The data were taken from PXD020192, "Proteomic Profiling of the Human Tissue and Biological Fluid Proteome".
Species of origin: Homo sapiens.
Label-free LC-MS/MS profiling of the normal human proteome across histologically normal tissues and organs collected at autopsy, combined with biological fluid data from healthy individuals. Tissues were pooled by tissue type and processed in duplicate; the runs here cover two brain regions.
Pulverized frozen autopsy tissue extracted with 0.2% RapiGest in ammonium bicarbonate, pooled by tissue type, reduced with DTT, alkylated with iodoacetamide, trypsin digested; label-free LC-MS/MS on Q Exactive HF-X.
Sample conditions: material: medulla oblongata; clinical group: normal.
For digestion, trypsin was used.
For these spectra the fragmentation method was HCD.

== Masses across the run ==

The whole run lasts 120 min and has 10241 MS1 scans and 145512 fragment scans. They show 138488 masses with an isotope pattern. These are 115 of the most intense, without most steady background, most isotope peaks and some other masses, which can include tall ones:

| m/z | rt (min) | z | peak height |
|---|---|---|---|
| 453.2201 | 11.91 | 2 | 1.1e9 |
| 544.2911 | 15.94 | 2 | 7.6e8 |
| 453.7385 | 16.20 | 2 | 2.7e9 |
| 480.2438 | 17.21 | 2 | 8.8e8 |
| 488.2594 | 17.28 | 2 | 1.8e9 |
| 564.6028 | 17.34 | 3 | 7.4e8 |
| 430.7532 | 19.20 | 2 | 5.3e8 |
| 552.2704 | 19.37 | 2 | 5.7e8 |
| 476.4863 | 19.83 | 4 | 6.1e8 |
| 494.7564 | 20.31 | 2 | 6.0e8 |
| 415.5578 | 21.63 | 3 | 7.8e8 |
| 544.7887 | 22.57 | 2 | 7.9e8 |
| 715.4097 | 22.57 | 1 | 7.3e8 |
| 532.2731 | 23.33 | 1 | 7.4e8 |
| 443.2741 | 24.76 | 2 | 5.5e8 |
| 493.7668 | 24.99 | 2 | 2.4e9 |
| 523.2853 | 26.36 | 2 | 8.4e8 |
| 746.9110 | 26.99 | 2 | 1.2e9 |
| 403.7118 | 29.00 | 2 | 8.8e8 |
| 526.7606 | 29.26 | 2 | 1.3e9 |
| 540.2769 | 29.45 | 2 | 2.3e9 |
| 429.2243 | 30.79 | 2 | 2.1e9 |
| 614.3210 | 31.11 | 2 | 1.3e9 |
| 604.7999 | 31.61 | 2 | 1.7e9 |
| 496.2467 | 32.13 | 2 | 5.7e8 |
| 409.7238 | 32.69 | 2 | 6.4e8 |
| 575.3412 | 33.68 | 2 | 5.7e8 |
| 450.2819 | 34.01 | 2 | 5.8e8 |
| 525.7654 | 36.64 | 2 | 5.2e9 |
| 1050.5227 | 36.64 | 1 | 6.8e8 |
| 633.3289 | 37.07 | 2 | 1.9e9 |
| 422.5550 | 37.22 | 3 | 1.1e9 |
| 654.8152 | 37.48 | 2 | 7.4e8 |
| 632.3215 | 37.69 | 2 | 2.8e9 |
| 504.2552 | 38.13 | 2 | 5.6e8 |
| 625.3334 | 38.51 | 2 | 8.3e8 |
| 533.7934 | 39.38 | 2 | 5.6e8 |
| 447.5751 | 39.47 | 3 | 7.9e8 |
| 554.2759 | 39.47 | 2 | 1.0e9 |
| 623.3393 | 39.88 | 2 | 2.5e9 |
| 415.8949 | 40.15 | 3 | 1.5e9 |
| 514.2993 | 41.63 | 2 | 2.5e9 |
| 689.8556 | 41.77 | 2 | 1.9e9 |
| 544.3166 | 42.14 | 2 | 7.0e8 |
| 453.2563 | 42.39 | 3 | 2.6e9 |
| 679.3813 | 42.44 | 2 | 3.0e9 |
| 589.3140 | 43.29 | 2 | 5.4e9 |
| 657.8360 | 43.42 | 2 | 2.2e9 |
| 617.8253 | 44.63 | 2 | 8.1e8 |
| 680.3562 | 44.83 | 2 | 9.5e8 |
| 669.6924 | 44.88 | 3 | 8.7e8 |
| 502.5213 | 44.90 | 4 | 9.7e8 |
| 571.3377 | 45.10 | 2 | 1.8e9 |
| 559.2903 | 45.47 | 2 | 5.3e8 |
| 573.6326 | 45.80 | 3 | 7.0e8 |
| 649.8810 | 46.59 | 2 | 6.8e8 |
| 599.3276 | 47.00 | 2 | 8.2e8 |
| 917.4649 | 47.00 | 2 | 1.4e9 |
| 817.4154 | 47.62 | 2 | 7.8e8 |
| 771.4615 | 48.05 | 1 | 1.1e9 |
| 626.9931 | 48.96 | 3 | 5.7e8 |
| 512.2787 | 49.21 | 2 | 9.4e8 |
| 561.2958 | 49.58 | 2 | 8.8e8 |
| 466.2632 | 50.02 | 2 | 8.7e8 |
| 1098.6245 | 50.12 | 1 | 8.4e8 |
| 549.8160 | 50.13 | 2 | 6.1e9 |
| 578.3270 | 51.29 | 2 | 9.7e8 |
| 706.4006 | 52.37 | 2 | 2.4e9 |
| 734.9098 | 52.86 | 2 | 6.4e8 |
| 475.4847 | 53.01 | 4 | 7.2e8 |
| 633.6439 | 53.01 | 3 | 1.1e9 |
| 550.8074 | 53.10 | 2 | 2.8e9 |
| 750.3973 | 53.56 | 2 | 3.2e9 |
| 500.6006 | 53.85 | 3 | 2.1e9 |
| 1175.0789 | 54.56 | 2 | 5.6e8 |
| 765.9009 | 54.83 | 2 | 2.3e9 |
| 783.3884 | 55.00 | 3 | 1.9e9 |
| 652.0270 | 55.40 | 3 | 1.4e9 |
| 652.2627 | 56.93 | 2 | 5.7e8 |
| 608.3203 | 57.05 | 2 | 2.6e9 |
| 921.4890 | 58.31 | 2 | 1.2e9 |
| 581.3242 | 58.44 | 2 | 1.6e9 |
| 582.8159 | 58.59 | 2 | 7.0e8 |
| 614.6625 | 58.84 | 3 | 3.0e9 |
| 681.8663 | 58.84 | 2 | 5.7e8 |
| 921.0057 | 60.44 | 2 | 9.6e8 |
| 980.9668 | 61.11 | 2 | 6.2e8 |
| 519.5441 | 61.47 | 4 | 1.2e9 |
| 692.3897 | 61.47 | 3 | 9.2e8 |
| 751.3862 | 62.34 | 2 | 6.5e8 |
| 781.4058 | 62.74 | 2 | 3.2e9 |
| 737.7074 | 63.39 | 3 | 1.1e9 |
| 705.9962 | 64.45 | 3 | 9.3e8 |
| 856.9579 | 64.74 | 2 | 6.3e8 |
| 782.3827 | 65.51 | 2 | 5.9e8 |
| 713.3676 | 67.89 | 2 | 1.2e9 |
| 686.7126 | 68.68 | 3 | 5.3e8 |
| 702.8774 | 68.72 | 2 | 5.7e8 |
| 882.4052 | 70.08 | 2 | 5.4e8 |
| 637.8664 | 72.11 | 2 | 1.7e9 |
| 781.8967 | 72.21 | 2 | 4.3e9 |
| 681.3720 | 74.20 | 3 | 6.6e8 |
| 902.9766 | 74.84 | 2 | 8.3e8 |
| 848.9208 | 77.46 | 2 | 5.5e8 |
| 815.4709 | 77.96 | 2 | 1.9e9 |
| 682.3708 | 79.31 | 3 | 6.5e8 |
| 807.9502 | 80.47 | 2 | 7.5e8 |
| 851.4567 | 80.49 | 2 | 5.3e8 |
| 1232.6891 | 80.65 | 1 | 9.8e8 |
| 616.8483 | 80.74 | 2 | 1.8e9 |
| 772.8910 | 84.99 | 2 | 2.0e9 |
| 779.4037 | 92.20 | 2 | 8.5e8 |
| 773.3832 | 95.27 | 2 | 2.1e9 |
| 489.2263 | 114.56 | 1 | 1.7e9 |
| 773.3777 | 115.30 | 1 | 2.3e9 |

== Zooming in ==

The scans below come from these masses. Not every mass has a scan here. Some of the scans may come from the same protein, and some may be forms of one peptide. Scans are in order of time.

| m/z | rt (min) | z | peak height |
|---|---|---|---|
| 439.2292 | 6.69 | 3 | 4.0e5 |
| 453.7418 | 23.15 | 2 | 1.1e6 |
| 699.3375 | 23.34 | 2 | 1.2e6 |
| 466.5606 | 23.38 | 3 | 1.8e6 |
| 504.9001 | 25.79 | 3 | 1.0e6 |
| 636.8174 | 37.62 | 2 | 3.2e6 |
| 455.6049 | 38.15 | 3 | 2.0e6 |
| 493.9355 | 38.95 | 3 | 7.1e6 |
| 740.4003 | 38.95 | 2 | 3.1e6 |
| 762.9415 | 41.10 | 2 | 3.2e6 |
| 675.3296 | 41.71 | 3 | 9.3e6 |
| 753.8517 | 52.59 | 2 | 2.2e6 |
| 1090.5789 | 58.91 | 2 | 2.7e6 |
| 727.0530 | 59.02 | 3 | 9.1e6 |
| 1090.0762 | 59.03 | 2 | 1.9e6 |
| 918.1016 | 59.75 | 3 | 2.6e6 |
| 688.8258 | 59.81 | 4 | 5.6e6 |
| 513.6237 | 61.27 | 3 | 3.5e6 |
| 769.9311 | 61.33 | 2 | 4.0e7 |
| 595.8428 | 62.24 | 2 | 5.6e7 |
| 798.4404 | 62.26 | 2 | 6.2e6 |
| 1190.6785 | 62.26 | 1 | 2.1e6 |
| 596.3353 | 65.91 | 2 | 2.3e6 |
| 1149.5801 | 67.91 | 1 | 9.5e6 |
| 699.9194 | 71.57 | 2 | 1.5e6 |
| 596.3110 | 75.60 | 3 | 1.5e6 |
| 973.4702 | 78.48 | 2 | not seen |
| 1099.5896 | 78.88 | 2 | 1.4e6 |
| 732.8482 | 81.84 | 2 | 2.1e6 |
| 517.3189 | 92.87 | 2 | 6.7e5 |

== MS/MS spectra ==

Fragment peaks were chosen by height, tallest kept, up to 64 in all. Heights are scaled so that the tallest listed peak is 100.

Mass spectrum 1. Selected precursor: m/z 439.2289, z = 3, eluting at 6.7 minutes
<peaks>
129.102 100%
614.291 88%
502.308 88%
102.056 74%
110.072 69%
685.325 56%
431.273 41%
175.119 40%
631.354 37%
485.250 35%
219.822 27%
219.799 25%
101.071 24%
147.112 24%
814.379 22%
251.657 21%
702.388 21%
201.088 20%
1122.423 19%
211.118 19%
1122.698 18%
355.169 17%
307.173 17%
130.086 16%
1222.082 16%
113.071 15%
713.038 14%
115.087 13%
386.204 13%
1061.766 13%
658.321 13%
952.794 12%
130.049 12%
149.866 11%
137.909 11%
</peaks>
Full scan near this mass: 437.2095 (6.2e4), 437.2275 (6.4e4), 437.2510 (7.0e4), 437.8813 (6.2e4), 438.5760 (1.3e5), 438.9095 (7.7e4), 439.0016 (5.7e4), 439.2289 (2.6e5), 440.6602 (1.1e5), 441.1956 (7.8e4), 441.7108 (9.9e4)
Interpretation: (cam)-ARAEEAEAQKR
ID confidence: 45%
Alternatives: ARAE(cam)EAEAQKR 15%
Same sequence; the site is what is uncertain.
Protein: Plectin (PLEC, Q15149), if the peptide is right
Explained peaks (top candidate): a(1) = 101.07, E immonium = 102.06, y(1) = 175.12, int. AE = 201.09, y(4)++ = 251.66, y(5)-H2O++ = 307.17, y(3) = 431.27, b(4) = 485.25, y(4) = 502.31, b(5) = 614.29, y(5) = 631.35, b(6) = 685.33, y(6) = 702.39, b(7) = 814.38

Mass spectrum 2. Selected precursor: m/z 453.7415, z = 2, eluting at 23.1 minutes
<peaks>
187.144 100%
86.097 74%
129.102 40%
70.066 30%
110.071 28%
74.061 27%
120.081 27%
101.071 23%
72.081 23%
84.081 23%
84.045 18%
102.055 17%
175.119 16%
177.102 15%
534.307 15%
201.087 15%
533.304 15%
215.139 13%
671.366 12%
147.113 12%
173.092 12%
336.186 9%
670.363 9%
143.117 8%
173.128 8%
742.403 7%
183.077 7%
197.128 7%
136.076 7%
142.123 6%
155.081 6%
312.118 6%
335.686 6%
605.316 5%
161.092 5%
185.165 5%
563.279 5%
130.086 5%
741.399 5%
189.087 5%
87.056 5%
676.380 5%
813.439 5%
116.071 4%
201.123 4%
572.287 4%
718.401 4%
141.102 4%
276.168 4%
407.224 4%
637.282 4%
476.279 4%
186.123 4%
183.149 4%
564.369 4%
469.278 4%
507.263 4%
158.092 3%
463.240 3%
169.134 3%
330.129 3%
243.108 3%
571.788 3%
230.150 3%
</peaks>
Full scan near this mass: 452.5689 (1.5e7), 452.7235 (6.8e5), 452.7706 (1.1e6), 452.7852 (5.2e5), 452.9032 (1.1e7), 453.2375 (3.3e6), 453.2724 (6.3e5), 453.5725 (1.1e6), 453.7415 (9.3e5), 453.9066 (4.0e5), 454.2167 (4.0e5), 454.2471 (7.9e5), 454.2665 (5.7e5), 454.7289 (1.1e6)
Interpretation: TSIEEVTK
ID confidence: 75%
Alternatives: -
Protein: Plectin (PLEC, Q15149), if the peptide is right
Explained peaks: V immonium = 72.08, a(1) = 74.06, E-H2O immonium = 84.05, K-NH3 immonium = 84.08, L/I immonium = 86.10, E immonium = 102.06, y(1)-H2O = 129.10, y(1)-NH3 = 130.09, y(1) = 147.11, a(2) = 161.09, b(2) = 189.09, y(2)-H2O = 230.15, y(4) = 476.28, y(5) = 605.32, y(6) = 718.40

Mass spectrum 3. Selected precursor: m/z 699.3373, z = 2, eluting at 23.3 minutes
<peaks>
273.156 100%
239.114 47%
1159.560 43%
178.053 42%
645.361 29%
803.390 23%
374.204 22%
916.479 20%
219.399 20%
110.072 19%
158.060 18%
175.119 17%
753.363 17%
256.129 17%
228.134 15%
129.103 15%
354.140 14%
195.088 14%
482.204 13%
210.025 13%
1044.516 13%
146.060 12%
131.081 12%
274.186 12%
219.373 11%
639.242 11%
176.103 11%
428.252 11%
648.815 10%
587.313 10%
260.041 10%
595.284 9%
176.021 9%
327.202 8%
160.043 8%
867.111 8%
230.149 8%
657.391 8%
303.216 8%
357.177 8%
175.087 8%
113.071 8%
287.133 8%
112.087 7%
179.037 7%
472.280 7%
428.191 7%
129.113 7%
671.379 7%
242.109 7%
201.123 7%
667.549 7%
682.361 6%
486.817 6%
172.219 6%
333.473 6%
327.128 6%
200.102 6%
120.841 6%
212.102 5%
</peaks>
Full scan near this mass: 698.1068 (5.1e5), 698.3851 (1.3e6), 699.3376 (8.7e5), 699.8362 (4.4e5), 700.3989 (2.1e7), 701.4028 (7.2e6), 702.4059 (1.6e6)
Interpretation: THDQLSEPSEVR
ID confidence: 99%
Alternatives: -
Protein: Plectin (PLEC, Q15149)
Explained peaks: H immonium = 110.07, R-NH3 immonium = 112.09, R immonium = 129.11, y(1) = 175.12, b(2) = 239.11, y(2) = 274.19, b(3) = 354.14, int. DQL = 357.18, b(4) = 482.20, y(5) = 587.31, b(5) = 595.28, y(11)++ = 648.82, y(7) = 803.39, y(8) = 916.48, y(10) = 1159.56

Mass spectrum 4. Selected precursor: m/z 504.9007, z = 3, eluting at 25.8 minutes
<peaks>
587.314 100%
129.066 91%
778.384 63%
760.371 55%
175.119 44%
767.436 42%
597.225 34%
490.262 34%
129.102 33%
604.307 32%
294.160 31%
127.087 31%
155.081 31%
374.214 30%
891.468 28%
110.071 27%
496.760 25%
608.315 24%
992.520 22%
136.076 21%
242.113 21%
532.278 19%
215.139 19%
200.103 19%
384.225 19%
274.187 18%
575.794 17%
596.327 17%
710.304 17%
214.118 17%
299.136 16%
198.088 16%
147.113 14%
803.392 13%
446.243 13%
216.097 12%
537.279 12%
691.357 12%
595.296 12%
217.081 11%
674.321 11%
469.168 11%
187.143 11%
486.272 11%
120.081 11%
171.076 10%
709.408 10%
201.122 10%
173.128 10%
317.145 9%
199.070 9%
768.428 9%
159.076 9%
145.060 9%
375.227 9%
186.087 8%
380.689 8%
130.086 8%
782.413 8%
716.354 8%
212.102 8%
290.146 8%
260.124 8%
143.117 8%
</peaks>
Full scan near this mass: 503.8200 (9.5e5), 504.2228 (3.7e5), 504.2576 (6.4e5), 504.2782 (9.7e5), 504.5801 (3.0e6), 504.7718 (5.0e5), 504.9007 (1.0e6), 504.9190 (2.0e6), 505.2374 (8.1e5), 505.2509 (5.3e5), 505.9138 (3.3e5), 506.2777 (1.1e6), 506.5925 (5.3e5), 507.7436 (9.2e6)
Against scan 3, this peptide measures about 115.02 Da heavier. The peaks in common include scan 3's y(1), y(2), y(5) and y(7). Shifted by that mass: scan 3's b(3) to 469.17 (b(4) here), b(4) to 597.23 (b(5) here), b(5) to 710.30 (b(6) here).
Interpretation: DTHDQLSEPSEVR
ID confidence: 99%
Alternatives: -
Protein: Plectin (PLEC, Q15149)
Explained peaks: H immonium = 110.07, y(1) = 175.12, b(2)-H2O = 199.07, b(2) = 217.08, y(2) = 274.19, y(5)++ = 294.16, b(4) = 469.17, y(4) = 490.26, y(5) = 587.31, b(5) = 597.23, b(6) = 710.30, y(6) = 716.35, y(7) = 803.39

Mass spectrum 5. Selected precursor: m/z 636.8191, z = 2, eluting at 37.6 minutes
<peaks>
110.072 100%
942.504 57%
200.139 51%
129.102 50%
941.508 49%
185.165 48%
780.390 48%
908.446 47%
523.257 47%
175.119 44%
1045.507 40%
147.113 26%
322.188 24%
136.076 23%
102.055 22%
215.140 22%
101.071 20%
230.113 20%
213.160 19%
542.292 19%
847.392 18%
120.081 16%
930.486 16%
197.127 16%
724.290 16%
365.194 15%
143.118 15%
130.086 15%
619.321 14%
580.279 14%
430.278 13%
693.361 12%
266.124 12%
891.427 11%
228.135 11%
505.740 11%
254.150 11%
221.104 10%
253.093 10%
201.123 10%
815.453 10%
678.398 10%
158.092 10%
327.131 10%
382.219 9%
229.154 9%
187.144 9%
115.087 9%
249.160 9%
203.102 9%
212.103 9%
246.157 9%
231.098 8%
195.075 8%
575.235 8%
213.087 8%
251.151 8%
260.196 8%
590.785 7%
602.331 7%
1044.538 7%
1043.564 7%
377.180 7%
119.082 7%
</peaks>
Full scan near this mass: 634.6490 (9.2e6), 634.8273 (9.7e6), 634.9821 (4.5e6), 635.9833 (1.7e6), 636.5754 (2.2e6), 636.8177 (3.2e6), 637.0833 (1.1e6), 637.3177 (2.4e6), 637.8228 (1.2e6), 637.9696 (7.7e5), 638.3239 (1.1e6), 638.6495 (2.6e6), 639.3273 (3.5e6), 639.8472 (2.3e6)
Interpretation: (cam)-GLHQSIEEFR
ID confidence: 70%
Alternatives: -
Protein: Plectin (PLEC, Q15149), if the peptide is right
Explained peaks: Q immonium = 101.07, E immonium = 102.06, H immonium = 110.07, F immonium = 120.08, y(1)-NH3 = 158.09, y(1) = 175.12, a(2) = 200.14, b(2) = 228.14, y(2) = 322.19, b(3) = 365.19, y(8)++ = 523.26, b(5) = 580.28, b(6) = 693.36, y(6) = 780.39, y(7)-NH3 = 891.43, y(7) = 908.45, y(8) = 1045.51

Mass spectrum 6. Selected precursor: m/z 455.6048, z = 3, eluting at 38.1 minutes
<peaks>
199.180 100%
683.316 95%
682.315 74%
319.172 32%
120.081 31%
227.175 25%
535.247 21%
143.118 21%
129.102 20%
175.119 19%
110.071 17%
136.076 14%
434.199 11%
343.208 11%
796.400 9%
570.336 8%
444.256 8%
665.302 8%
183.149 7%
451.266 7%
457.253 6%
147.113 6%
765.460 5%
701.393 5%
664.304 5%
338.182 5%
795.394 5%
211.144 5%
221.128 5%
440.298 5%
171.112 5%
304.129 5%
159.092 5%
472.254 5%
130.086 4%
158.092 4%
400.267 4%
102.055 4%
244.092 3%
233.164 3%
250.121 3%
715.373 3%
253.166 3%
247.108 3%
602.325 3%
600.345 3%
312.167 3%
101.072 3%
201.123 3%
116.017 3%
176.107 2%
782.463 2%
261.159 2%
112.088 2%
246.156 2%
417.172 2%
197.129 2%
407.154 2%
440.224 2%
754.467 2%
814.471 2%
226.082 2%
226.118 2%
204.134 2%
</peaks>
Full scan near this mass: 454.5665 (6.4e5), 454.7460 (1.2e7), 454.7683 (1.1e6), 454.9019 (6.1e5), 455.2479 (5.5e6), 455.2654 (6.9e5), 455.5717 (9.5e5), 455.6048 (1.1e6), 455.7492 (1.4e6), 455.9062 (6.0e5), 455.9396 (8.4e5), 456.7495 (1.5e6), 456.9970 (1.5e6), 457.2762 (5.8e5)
Interpretation: unidentified

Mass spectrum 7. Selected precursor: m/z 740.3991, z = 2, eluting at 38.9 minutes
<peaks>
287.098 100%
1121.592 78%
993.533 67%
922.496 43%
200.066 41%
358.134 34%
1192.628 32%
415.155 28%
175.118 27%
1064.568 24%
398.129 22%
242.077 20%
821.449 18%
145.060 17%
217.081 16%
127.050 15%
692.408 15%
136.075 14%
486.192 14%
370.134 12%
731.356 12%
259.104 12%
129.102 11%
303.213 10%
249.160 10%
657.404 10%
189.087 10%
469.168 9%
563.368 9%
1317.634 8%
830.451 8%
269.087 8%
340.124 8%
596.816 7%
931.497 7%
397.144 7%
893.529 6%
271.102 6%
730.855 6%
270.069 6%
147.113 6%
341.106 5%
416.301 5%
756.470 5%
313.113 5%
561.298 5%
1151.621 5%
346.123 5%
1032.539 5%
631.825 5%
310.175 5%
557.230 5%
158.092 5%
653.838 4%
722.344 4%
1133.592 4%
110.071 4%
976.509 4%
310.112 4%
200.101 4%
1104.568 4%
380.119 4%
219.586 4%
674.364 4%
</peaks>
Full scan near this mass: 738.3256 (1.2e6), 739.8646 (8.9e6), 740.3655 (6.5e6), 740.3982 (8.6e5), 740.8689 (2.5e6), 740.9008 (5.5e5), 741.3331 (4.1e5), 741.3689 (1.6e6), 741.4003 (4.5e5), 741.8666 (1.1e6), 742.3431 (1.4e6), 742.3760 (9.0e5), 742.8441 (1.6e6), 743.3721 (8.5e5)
Interpretation: SLQEEHVAVAQLR
ID confidence: 90%
Alternatives: -
Protein: Plectin (PLEC, Q15149)
Explained peaks: H immonium = 110.07, y(1)-NH3 = 158.09, y(1) = 175.12, y(11)-NH3++ = 631.83, y(6) = 657.40, y(7) = 756.47, y(8) = 893.53, y(10) = 1151.62

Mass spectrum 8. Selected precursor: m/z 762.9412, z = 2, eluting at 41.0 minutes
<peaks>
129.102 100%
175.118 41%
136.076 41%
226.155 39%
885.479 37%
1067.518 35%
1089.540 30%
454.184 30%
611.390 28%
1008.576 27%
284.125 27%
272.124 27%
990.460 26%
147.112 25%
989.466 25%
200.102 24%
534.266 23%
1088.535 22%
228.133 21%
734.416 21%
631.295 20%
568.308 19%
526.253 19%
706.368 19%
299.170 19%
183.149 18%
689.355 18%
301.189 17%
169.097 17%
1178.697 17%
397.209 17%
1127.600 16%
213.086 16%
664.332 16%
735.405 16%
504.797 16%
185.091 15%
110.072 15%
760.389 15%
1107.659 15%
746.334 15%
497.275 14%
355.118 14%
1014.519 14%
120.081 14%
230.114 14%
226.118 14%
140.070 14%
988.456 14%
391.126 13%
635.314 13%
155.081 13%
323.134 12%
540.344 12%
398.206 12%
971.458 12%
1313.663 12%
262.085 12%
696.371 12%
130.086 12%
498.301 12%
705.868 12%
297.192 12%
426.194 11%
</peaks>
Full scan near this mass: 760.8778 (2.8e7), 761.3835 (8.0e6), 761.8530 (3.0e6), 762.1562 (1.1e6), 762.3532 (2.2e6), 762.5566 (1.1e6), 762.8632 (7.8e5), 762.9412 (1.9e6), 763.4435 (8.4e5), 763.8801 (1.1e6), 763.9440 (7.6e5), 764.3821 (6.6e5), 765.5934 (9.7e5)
Interpretation: LKAGVAAPATQVAQVT
ID confidence: 50%
Alternatives: -
Protein: Plectin (PLEC, Q15149), if the peptide is right
Explained peaks: b(11)++ = 504.80, b(6) = 540.34, b(7) = 611.39, b(11) = 1008.58, b(12) = 1107.66, b(13) = 1178.70

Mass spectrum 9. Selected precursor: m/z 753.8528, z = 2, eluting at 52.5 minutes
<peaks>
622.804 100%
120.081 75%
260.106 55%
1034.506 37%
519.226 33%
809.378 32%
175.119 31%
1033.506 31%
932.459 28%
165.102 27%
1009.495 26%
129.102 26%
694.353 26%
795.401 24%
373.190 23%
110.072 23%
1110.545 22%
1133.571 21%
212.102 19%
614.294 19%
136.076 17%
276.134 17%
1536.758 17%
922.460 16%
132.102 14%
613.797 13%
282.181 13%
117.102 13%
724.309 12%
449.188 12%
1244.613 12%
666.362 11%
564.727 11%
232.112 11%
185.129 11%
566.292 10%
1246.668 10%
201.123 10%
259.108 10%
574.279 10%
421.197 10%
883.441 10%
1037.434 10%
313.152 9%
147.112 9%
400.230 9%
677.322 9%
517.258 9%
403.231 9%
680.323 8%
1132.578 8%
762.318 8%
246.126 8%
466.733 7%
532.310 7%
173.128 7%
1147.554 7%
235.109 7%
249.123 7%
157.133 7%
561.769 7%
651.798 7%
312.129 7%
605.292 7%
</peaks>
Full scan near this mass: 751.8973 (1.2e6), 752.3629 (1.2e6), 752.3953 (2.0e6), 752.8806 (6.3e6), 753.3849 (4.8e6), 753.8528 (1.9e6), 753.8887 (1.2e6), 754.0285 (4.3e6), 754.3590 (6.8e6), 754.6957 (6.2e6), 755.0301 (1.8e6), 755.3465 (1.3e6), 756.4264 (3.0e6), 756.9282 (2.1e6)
Interpretation: FDPNTHENLTYR
ID confidence: 99%
Alternatives: -
Protein: Plectin (PLEC, Q15149)
Explained peaks: H immonium = 110.07, F immonium = 120.08, Y immonium = 136.08, y(1) = 175.12, a(2) = 235.11, int. PNT = 313.15, y(7)++ = 466.73, y(8)++ = 517.26, y(9)++ = 574.28, y(10)-H2O++ = 613.80, y(10)-NH3++ = 614.29, y(10)++ = 622.80, y(5) = 666.36, y(11)++ = 680.32, y(6) = 795.40, y(7) = 932.46, y(8) = 1033.51, y(8) iso1 = 1034.51, y(9) = 1147.55, y(10) = 1244.61

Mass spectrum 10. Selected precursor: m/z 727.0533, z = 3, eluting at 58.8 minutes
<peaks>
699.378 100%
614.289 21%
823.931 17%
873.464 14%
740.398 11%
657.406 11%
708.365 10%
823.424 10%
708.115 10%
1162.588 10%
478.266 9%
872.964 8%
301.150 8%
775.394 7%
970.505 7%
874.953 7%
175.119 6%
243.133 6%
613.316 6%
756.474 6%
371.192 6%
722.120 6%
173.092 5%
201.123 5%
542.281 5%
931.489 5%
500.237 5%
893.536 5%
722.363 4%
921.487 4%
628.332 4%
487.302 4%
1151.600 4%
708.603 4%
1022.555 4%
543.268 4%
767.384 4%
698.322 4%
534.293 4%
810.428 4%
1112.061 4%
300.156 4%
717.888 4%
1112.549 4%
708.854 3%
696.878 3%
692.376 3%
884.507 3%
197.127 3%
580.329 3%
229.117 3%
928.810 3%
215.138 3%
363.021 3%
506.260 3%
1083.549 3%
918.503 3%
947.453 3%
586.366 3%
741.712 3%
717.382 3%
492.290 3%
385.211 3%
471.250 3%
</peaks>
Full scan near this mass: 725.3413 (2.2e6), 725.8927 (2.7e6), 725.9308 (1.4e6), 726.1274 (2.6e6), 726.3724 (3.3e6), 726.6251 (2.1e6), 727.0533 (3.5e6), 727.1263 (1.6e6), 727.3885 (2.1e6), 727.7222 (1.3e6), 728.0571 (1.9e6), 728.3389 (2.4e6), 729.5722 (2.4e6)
Interpretation: TAQLERSLQEEHVAVAQLR as its M+1 isotope
ID confidence: 65%
Alternatives: TAQLERSLQ(deam)EEHVAVAQLR 20%; TAQ(deam)LERSLQEEHVAVAQLR 5%
Either deamidation, or the instrument picked a heavier isotope.
Protein: Plectin (PLEC, Q15149)
Explained peaks (top candidate): b(2) = 173.09, y(1) = 175.12, int. SL = 201.12, int. LE-CO = 215.14, int. LE = 243.13, b(3) = 301.15, int. QLE = 371.19, y(4) = 487.30, int. LQEE = 500.24, b(5) = 543.27, y(5) = 586.37, y(6) = 657.41, y(12)++ = 696.88, b(6) = 699.38, y(13)++ = 740.40, y(7) = 756.47, b(16)-H2O++ = 872.96, b(16)-H2O++ iso1 = 873.46, y(8) = 893.54, y(9) = 1022.56, y(10) = 1151.60

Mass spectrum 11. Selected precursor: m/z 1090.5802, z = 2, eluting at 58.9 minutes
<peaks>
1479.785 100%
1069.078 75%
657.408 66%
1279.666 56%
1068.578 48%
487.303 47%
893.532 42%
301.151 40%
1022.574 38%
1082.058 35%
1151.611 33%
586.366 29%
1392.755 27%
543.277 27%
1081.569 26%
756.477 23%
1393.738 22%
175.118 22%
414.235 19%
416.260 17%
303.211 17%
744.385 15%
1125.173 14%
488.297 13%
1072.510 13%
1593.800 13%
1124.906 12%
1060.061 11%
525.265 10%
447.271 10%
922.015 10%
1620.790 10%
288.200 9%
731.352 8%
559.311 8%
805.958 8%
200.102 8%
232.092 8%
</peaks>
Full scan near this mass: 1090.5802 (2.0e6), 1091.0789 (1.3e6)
Interpretation: TAQLERSLQEEHVAVAQLR as its M+2 isotope
ID confidence: 80%
Alternatives: TAQLERSLQ(deam)EEHVAVAQLR as its M+1 isotope 10%
Either deamidation, or the instrument picked a heavier isotope.
Protein: Plectin (PLEC, Q15149)
Explained peaks (top candidate): y(1) = 175.12, int. AQ = 200.10, y(2) = 288.20, b(3) = 301.15, b(4) = 414.24, y(3) = 416.26, y(4) = 487.30, b(5)-H2O = 525.27, b(5) = 543.28, y(5) = 586.37, y(6) = 657.41, y(7) = 756.48, y(8) = 893.53, y(9) = 1022.57, y(10) = 1151.61, y(11) = 1279.67, y(12) = 1392.76, y(13) = 1479.79

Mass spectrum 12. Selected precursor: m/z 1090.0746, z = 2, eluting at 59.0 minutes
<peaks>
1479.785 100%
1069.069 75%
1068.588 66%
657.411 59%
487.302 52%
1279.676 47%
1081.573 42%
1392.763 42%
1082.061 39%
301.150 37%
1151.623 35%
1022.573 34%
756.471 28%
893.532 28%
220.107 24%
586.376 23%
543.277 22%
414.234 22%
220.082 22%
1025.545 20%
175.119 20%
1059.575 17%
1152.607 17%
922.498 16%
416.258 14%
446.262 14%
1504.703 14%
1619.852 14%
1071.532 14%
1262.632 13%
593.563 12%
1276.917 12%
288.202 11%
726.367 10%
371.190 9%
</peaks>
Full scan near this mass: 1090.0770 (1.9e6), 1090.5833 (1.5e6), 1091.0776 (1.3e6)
Interpretation: TAQLERSLQEEHVAVAQLR as its M+1 isotope
ID confidence: 85%
Alternatives: -
Protein: Plectin (PLEC, Q15149)
Explained peaks: y(1) = 175.12, y(2) = 288.20, b(3) = 301.15, int. QLE = 371.19, b(4) = 414.23, y(3) = 416.26, y(4) = 487.30, b(5) = 543.28, y(5) = 586.38, y(6) = 657.41, y(7) = 756.47, y(8) = 893.53, y(9) = 1022.57, y(10) = 1151.62, y(11)-NH3 = 1262.63, y(11) = 1279.68, y(12) = 1392.76, y(13) = 1479.79

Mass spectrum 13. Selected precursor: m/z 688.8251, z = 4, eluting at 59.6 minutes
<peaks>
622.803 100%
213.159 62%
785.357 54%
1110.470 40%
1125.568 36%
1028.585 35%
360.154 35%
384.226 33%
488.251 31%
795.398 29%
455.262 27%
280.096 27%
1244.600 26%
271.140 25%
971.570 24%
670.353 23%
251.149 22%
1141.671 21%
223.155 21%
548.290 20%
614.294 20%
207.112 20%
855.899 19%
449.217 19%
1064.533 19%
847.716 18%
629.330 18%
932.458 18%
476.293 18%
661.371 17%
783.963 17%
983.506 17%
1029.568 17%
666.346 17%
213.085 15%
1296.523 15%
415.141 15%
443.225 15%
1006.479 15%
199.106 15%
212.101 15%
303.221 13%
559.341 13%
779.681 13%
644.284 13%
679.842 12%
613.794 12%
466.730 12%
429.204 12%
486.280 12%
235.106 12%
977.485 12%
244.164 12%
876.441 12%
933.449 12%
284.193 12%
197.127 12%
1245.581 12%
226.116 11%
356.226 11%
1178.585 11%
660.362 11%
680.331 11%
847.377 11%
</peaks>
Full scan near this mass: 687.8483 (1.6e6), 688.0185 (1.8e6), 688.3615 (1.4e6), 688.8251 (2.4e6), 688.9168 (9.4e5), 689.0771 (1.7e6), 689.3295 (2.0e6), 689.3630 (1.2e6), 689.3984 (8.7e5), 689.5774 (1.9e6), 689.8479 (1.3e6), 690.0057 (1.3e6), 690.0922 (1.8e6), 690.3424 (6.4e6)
Compared with scan 9, this peptide measures about 1245.58 Da heavier. Recurring here: scan 9's y(5), y(6), y(7), y(7)++, y(10) and y(10)++.
Interpretation: VLADPSDDTKGFFDPNTHENLTYR
ID confidence: 90%
Alternatives: -
Protein: Plectin (PLEC, Q15149)
Explained peaks: b(2) = 213.16, b(3) = 284.19, int. FDP = 360.15, y(7)++ = 466.73, y(10)-H2O++ = 613.79, y(10)-NH3++ = 614.29, y(10)++ = 622.80, int. PSDDTK = 644.28, y(5) = 666.35, y(20)+++ = 785.36, y(6) = 795.40, y(22)+++ = 847.38, y(22)+++ iso1 = 847.72, y(14)++ = 855.90, y(7) = 932.46, y(10) = 1244.60

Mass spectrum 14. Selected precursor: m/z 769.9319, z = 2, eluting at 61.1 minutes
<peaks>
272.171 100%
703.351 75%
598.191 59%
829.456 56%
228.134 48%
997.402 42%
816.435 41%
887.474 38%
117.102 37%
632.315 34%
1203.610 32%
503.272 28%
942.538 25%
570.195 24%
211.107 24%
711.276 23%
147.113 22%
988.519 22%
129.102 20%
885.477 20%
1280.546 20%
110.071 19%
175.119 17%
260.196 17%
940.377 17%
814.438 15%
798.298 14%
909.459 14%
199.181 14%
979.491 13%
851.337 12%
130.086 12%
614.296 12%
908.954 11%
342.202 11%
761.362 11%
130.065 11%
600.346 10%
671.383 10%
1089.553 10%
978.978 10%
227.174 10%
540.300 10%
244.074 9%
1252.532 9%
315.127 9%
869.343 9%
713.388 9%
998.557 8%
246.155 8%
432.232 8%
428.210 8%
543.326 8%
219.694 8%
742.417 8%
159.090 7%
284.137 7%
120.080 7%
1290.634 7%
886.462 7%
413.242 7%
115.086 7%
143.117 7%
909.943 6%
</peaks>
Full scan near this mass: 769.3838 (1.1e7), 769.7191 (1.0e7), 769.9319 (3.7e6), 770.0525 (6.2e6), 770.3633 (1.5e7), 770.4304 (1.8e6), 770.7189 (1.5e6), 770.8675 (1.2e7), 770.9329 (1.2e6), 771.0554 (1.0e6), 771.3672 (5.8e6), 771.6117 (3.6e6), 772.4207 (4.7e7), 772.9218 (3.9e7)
Interpretation: LLDAQLATGGIVDPR
ID confidence: 99%
Alternatives: -
Protein: Plectin (PLEC, Q15149)
Explained peaks: y(1) = 175.12, a(2) = 199.18, b(2) = 227.17, y(2) = 272.17, b(3) = 342.20, b(4) = 413.24, y(7) = 713.39, y(8) = 814.44, y(9) = 885.48, y(10) = 998.56

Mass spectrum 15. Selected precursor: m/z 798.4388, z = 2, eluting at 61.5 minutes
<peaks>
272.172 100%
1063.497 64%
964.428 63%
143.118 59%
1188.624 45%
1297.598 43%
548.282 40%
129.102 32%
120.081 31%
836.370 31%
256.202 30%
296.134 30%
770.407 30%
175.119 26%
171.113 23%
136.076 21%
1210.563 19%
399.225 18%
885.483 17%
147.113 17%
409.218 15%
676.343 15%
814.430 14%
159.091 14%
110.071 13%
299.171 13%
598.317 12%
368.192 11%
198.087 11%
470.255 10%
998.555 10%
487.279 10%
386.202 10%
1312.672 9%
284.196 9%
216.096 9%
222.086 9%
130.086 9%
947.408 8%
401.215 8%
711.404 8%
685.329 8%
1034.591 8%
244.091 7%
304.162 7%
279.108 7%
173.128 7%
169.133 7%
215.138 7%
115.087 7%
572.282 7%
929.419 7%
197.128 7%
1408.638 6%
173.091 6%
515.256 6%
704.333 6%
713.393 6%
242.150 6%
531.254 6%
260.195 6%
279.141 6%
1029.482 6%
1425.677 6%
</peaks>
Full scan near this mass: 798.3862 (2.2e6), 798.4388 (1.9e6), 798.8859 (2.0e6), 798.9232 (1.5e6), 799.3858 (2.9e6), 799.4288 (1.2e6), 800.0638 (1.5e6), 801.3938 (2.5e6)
Compared with scan 14, this peptide measures about 57.01 Da heavier. Shared peaks include scan 14's y(1), y(2), y(7), y(8), y(9) and y(10). Shifted by that mass: that scan's b(2) to 284.20, b(3) to 399.23, b(4) to 470.26.
Interpretation: (cam)-LLDAQLATGGIVDPR
ID confidence: 90%
Alternatives: -
Protein: Plectin (PLEC, Q15149)
Explained peaks: a(1) = 143.12, b(1) = 171.11, y(1) = 175.12, int. TGG-H2O = 198.09, int. TGG = 216.10, a(2) = 256.20, y(2) = 272.17, b(2) = 284.20, b(3) = 399.23, b(4) = 470.26, b(5) = 598.32, b(6) = 711.40, y(7) = 713.39, y(8) = 814.43, y(9) = 885.48, y(10) = 998.56, y(13) = 1312.67

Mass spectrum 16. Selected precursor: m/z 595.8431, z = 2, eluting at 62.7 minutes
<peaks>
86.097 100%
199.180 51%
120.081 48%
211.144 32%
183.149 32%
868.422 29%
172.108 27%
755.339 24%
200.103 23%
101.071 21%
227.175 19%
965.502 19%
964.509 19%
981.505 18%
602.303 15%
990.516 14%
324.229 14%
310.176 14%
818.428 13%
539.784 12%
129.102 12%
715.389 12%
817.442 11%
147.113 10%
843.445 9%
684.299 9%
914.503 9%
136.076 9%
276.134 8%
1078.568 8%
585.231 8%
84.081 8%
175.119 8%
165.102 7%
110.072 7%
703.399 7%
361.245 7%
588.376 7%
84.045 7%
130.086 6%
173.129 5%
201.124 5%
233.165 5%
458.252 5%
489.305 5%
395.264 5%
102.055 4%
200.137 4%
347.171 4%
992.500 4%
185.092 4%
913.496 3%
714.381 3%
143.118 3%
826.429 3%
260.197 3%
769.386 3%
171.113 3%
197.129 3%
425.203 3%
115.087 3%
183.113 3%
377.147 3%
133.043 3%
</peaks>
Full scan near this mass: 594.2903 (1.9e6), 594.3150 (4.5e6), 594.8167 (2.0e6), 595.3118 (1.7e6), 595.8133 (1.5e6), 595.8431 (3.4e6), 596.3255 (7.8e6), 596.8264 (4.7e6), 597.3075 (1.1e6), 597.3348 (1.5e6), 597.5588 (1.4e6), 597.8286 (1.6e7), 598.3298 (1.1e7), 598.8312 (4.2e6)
Interpretation: LLFNDVQTLK
ID confidence: 99%
Alternatives: -
Protein: Plectin (PLEC, Q15149)
Explained peaks: Q-NH3 immonium = 84.05, K-NH3 immonium = 84.08, L/I immonium = 86.10, Q immonium = 101.07, F immonium = 120.08, y(1)-H2O = 129.10, y(1)-NH3 = 130.09, y(1) = 147.11, a(2) = 199.18, b(2) = 227.18, y(2) = 260.20, y(3) = 361.25, int. FND = 377.15, y(4) = 489.31, y(5) = 588.38, y(6) = 703.40, y(7) = 817.44, y(8) = 964.51
Probable second peptide in the scan: LPLLAVC(cam)DYK (2+, m/z 596.32): b(2) = 211.14, y(2) = 310.18, b(3) = 324.23, y(3) = 425.20, y(4) = 585.23, y(5) = 684.30, y(6) = 755.34, y(7) = 868.42, y(8) = 981.51, y(9) = 1078.57

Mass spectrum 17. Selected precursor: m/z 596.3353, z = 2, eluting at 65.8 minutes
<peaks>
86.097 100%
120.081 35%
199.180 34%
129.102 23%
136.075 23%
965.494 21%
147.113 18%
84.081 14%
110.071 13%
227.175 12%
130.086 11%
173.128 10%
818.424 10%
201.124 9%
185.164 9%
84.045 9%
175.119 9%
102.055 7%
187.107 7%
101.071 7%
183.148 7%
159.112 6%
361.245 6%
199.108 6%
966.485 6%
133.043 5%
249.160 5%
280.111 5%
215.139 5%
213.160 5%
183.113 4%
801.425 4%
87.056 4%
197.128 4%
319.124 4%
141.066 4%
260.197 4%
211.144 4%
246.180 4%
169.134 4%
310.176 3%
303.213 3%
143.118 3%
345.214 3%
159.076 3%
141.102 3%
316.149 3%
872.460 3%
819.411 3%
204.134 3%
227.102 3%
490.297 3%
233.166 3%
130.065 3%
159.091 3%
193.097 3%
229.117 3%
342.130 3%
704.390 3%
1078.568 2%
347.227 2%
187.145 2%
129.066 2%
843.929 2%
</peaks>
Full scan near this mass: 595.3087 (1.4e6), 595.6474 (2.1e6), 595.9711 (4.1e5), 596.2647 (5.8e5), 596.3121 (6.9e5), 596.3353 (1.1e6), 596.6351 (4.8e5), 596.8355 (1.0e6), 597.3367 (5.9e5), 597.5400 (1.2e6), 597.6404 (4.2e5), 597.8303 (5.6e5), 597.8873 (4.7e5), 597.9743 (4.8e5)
Compared with scan 16, the neutral mass is about 0.98 Da heavier. Recurring here: scan 16's b(2), y(1), y(2) and y(3). Moved by the same mass: scan 16's y(7) to 818.42, y(8) to 965.49.
Interpretation: LLFNDVQ(deam)TLK
ID confidence: 90%
Alternatives: LLFN(deam)DVQTLK 5%
Same sequence; the site is what is uncertain.
Protein: Plectin (PLEC, Q15149)
Explained peaks (top candidate): K-NH3 immonium = 84.08, L/I immonium = 86.10, N immonium = 87.06, F immonium = 120.08, y(1)-H2O = 129.10, y(1)-NH3 = 130.09, y(1) = 147.11, int. TL-CO = 187.15, int. TL-H2O = 197.13, a(2) = 199.18, int. VQ(deam)-CO = 201.12, int. TL = 215.14, b(2) = 227.18, int. VQ(deam) = 229.12, y(2) = 260.20, y(3) = 361.25, y(7) = 818.42, y(8) = 965.49

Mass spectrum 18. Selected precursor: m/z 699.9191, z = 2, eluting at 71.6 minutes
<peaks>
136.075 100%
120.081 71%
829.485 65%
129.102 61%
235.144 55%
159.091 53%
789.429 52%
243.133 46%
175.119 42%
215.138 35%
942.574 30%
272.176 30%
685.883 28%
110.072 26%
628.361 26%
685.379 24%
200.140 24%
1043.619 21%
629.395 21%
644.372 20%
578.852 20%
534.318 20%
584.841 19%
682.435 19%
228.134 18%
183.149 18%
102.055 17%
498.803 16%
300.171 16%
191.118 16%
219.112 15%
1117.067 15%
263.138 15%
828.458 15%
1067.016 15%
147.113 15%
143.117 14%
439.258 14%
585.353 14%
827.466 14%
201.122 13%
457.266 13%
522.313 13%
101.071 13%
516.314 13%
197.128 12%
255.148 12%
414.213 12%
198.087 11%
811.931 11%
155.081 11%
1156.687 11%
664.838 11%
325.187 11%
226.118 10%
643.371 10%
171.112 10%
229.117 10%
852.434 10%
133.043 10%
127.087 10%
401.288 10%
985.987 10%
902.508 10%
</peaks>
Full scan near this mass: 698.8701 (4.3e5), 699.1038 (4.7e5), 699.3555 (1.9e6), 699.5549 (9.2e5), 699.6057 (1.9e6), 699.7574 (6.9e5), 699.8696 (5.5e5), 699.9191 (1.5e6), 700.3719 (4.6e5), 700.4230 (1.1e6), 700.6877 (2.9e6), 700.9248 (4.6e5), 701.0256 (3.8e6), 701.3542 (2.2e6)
Interpretation: LELTLGKLEQVR
ID confidence: 99%
Alternatives: -
Protein: Plectin (PLEC, Q15149)
Explained peaks: Q immonium = 101.07, E immonium = 102.06, y(1) = 175.12, a(2) = 215.14, b(2) = 243.13, b(4)-H2O = 439.26, b(4) = 457.27, y(9)++ = 522.31, y(10)++ = 578.85, y(11)++ = 643.37, y(5) = 644.37, y(7) = 829.49, y(8) = 942.57, y(9) = 1043.62, y(10) = 1156.69

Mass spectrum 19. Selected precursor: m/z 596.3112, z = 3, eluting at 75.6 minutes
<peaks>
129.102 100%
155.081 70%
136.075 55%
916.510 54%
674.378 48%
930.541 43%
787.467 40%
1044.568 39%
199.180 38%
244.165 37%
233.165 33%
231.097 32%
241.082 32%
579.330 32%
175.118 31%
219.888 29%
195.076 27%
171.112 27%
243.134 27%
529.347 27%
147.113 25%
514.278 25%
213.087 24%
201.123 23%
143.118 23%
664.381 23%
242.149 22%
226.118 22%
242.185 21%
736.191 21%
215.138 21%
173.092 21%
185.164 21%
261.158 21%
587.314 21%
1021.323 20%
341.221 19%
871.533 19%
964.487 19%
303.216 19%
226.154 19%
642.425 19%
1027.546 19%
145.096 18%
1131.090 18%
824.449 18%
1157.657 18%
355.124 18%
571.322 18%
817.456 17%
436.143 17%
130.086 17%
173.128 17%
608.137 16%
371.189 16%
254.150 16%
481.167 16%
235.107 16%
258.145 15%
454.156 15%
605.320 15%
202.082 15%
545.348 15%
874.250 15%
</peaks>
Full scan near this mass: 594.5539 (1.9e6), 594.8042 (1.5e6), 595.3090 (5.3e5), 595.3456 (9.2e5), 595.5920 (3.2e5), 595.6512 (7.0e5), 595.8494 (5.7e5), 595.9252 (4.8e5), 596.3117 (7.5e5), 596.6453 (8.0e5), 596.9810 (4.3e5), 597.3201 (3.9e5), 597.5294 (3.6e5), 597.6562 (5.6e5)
Interpretation: EENSGLLQELEELRK
ID confidence: 99%
Alternatives: -
Protein: CAP-Gly domain-containing linker protein 1 (CLIP1, P30622)
Explained peaks: y(1)-H2O = 129.10, y(1)-NH3 = 130.09, y(1) = 147.11, a(2) = 231.10, b(2)-H2O = 241.08, int. SGL = 258.15, y(2) = 303.22, b(3)-H2O = 355.12, int. LQE = 371.19, y(8)-NH3++ = 514.28, y(9)++ = 579.33, y(11)++ = 664.38, y(5) = 674.38, y(6) = 787.47, y(7) = 916.51, y(8)-NH3 = 1027.55, y(8) = 1044.57, y(9) = 1157.66

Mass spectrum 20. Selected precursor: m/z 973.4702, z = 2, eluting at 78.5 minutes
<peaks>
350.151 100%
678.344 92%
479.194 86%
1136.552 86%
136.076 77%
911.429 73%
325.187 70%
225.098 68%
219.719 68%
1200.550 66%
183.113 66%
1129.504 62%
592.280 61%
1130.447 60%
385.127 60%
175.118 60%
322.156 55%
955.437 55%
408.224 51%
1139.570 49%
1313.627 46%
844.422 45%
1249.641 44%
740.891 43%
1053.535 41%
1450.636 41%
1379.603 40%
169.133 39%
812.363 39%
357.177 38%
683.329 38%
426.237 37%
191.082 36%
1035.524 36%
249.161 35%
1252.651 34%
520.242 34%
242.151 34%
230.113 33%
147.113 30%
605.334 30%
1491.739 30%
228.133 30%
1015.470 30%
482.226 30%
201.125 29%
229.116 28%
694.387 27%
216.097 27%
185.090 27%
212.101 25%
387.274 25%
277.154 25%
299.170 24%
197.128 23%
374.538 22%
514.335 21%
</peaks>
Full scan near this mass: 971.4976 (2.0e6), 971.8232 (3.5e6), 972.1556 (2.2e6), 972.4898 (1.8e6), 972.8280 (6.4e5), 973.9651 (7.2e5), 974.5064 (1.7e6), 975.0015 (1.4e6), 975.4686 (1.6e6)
Interpretation: YLQDLLAW(diox)VEENQHR
ID confidence: 90%
Alternatives: -
Protein: Plectin (PLEC, Q15149)
Explained peaks: Y immonium = 136.08, y(1) = 175.12, a(2) = 249.16, b(2) = 277.15, int. LQD = 357.18, b(4) = 520.24, y(5) = 683.33, y(6) = 812.36, y(7) = 911.43, b(8) = 1035.52, y(8) = 1129.50, y(9) = 1200.55, y(10) = 1313.63

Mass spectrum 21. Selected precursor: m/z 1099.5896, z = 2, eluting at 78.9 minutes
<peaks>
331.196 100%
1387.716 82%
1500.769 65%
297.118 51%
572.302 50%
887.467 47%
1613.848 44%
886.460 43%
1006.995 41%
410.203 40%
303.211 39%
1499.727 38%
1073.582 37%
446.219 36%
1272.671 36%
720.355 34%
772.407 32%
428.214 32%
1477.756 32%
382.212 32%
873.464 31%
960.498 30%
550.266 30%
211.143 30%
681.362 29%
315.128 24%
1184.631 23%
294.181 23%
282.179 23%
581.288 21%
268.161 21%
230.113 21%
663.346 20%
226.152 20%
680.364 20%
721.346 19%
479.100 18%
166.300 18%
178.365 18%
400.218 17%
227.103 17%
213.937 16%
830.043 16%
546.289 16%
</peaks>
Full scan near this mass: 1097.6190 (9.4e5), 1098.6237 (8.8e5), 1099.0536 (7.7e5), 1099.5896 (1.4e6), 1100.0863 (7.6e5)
Interpretation: EQGLRLLDAQLSTGGIVDPSK as its M+1 isotope
ID confidence: 65%
Alternatives: EQ(deam)GLRLLDAQLSTGGIVDPSK 30%
Either deamidation, or the instrument picked a heavier isotope.
Protein: Plectin (PLEC, Q15149)
Explained peaks (top candidate): a(2) = 230.11, b(3)-H2O = 297.12, b(3) = 315.13, y(3) = 331.20, a(4) = 400.22, b(4)-H2O = 410.20, b(4) = 428.21, y(4) = 446.22, b(6)-NH3 = 680.36, b(6)-NH3 iso1 = 681.36, y(8) = 772.41, y(9) = 873.46, y(10) = 960.50, y(11) = 1073.58, y(12)-NH3 = 1184.63, y(13) = 1272.67, y(14) = 1387.72, y(15) = 1500.77, y(16) = 1613.85

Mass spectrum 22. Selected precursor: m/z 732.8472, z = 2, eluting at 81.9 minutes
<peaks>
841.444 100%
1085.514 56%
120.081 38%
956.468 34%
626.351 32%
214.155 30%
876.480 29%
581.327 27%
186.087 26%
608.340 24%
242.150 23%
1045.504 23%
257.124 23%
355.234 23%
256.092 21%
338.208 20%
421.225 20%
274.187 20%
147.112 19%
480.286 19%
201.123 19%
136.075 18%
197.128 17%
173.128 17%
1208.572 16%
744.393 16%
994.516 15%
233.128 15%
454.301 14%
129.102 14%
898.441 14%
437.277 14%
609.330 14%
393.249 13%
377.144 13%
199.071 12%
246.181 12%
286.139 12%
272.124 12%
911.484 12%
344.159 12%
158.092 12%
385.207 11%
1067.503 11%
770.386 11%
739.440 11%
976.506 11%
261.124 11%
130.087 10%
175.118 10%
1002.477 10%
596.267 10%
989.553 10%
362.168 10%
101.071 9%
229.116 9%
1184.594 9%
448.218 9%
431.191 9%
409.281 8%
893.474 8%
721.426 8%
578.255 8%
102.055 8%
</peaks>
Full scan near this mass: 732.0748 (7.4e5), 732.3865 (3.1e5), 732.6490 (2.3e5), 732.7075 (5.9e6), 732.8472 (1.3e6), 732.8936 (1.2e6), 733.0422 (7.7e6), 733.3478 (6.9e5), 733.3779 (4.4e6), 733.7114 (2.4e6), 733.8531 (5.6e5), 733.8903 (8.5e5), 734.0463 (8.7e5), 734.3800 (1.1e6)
Interpretation: NAAYFQFFSDVR
ID confidence: 99%
Alternatives: -
Protein: Plectin (PLEC, Q15149)
Explained peaks: Q immonium = 101.07, F immonium = 120.08, Y immonium = 136.08, a(2) = 158.09, y(1) = 175.12, b(2) = 186.09, b(3) = 257.12, y(2) = 274.19, y(6) = 770.39, y(7) = 898.44, y(8) = 1045.50, y(9) = 1208.57

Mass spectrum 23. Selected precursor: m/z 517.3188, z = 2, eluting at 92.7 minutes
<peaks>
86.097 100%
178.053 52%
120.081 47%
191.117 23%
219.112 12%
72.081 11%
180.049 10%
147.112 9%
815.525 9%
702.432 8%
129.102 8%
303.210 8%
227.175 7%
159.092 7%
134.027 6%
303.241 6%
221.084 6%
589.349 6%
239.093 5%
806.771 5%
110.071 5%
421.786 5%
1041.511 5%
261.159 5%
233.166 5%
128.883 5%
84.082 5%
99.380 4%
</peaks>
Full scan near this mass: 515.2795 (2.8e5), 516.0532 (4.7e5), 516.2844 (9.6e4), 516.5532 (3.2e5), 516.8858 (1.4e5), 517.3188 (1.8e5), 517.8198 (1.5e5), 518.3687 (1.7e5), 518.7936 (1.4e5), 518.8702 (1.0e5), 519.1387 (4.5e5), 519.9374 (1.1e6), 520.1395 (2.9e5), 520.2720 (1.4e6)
Interpretation: AFLLESLLK
ID confidence: 70%
Alternatives: -
Protein: Chromosome alignment-maintaining phosphoprotein 1 (CHAMP1, Q96JM3), if the peptide is right
Explained peaks: K-NH3 immonium = 84.08, L/I immonium = 86.10, F immonium = 120.08, y(1)-H2O = 129.10, y(1) = 147.11, a(2) = 191.12, b(2) = 219.11, int. LL = 227.18, int. FL-CO = 233.17, int. FL = 261.16, y(5) = 589.35, y(6) = 702.43, y(7) = 815.53

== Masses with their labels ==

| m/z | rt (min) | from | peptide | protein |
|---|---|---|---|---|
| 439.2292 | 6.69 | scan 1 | (cam)-ARAEEAEAQKR (only a guess) | PLEC, if the peptide is right |
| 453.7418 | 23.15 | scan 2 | TSIEEVTK (uncertain) | PLEC, if the peptide is right |
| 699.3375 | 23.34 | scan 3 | THDQLSEPSEVR | PLEC |
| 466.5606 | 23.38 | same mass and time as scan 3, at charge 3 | THDQLSEPSEVR | PLEC |
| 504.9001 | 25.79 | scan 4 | DTHDQLSEPSEVR | PLEC |
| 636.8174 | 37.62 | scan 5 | (cam)-GLHQSIEEFR (uncertain) | PLEC, if the peptide is right |
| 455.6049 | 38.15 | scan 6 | unknown | - |
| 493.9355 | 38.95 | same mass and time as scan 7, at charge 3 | SLQEEHVAVAQLR | PLEC |
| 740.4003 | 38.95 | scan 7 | SLQEEHVAVAQLR | PLEC |
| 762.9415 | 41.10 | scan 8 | LKAGVAAPATQVAQVT (uncertain) | PLEC, if the peptide is right |
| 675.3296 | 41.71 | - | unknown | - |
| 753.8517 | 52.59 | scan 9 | FDPNTHENLTYR | PLEC |
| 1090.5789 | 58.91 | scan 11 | TAQLERSLQEEHVAVAQLR as its M+2 isotope (uncertain) | PLEC |
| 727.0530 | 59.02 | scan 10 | TAQLERSLQEEHVAVAQLR as its M+1 isotope (uncertain) | PLEC |
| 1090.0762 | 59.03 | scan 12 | TAQLERSLQEEHVAVAQLR as its M+1 isotope | PLEC |
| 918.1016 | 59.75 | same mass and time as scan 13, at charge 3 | VLADPSDDTKGFFDPNTHENLTYR | PLEC |
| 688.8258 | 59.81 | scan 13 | VLADPSDDTKGFFDPNTHENLTYR | PLEC |
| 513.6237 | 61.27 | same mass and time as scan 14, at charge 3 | LLDAQLATGGIVDPR | PLEC |
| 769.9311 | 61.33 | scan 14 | LLDAQLATGGIVDPR | PLEC |
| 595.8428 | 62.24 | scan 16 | LLFNDVQTLK | PLEC |
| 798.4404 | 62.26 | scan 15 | (cam)-LLDAQLATGGIVDPR | PLEC |
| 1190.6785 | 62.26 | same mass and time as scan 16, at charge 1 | LLFNDVQTLK | PLEC |
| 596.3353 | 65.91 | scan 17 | LLFNDVQ(deam)TLK (site uncertain) | PLEC |
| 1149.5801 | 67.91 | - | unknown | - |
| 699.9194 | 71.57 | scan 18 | LELTLGKLEQVR | PLEC |
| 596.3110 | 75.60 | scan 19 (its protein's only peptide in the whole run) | EENSGLLQELEELRK | CLIP1 (rests on one peptide) |
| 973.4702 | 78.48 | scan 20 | YLQDLLAW(diox)VEENQHR | PLEC |
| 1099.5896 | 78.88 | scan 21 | EQGLRLLDAQLSTGGIVDPSK as its M+1 isotope (uncertain) | PLEC |
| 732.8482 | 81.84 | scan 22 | NAAYFQFFSDVR | PLEC |
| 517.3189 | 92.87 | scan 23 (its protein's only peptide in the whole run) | AFLLESLLK (uncertain) | CHAMP1, if the peptide is right (rests on one peptide) |

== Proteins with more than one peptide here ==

- Scans 3, 4, 7, 9, 10, 11, 12, 13, 14, 15, 16, 17, 18, 20, 21 and 22: 12 peptides of Plectin (PLEC, Q15149). These scans cover residues 588-597, 661-675, 858-869, 1204-1215, 1726-1744, 3265-3285, 3638-3661, 3936-3950 and 3969-3981 of its 4684 residues. Scans 1, 2, 5 and 8 may belong here too.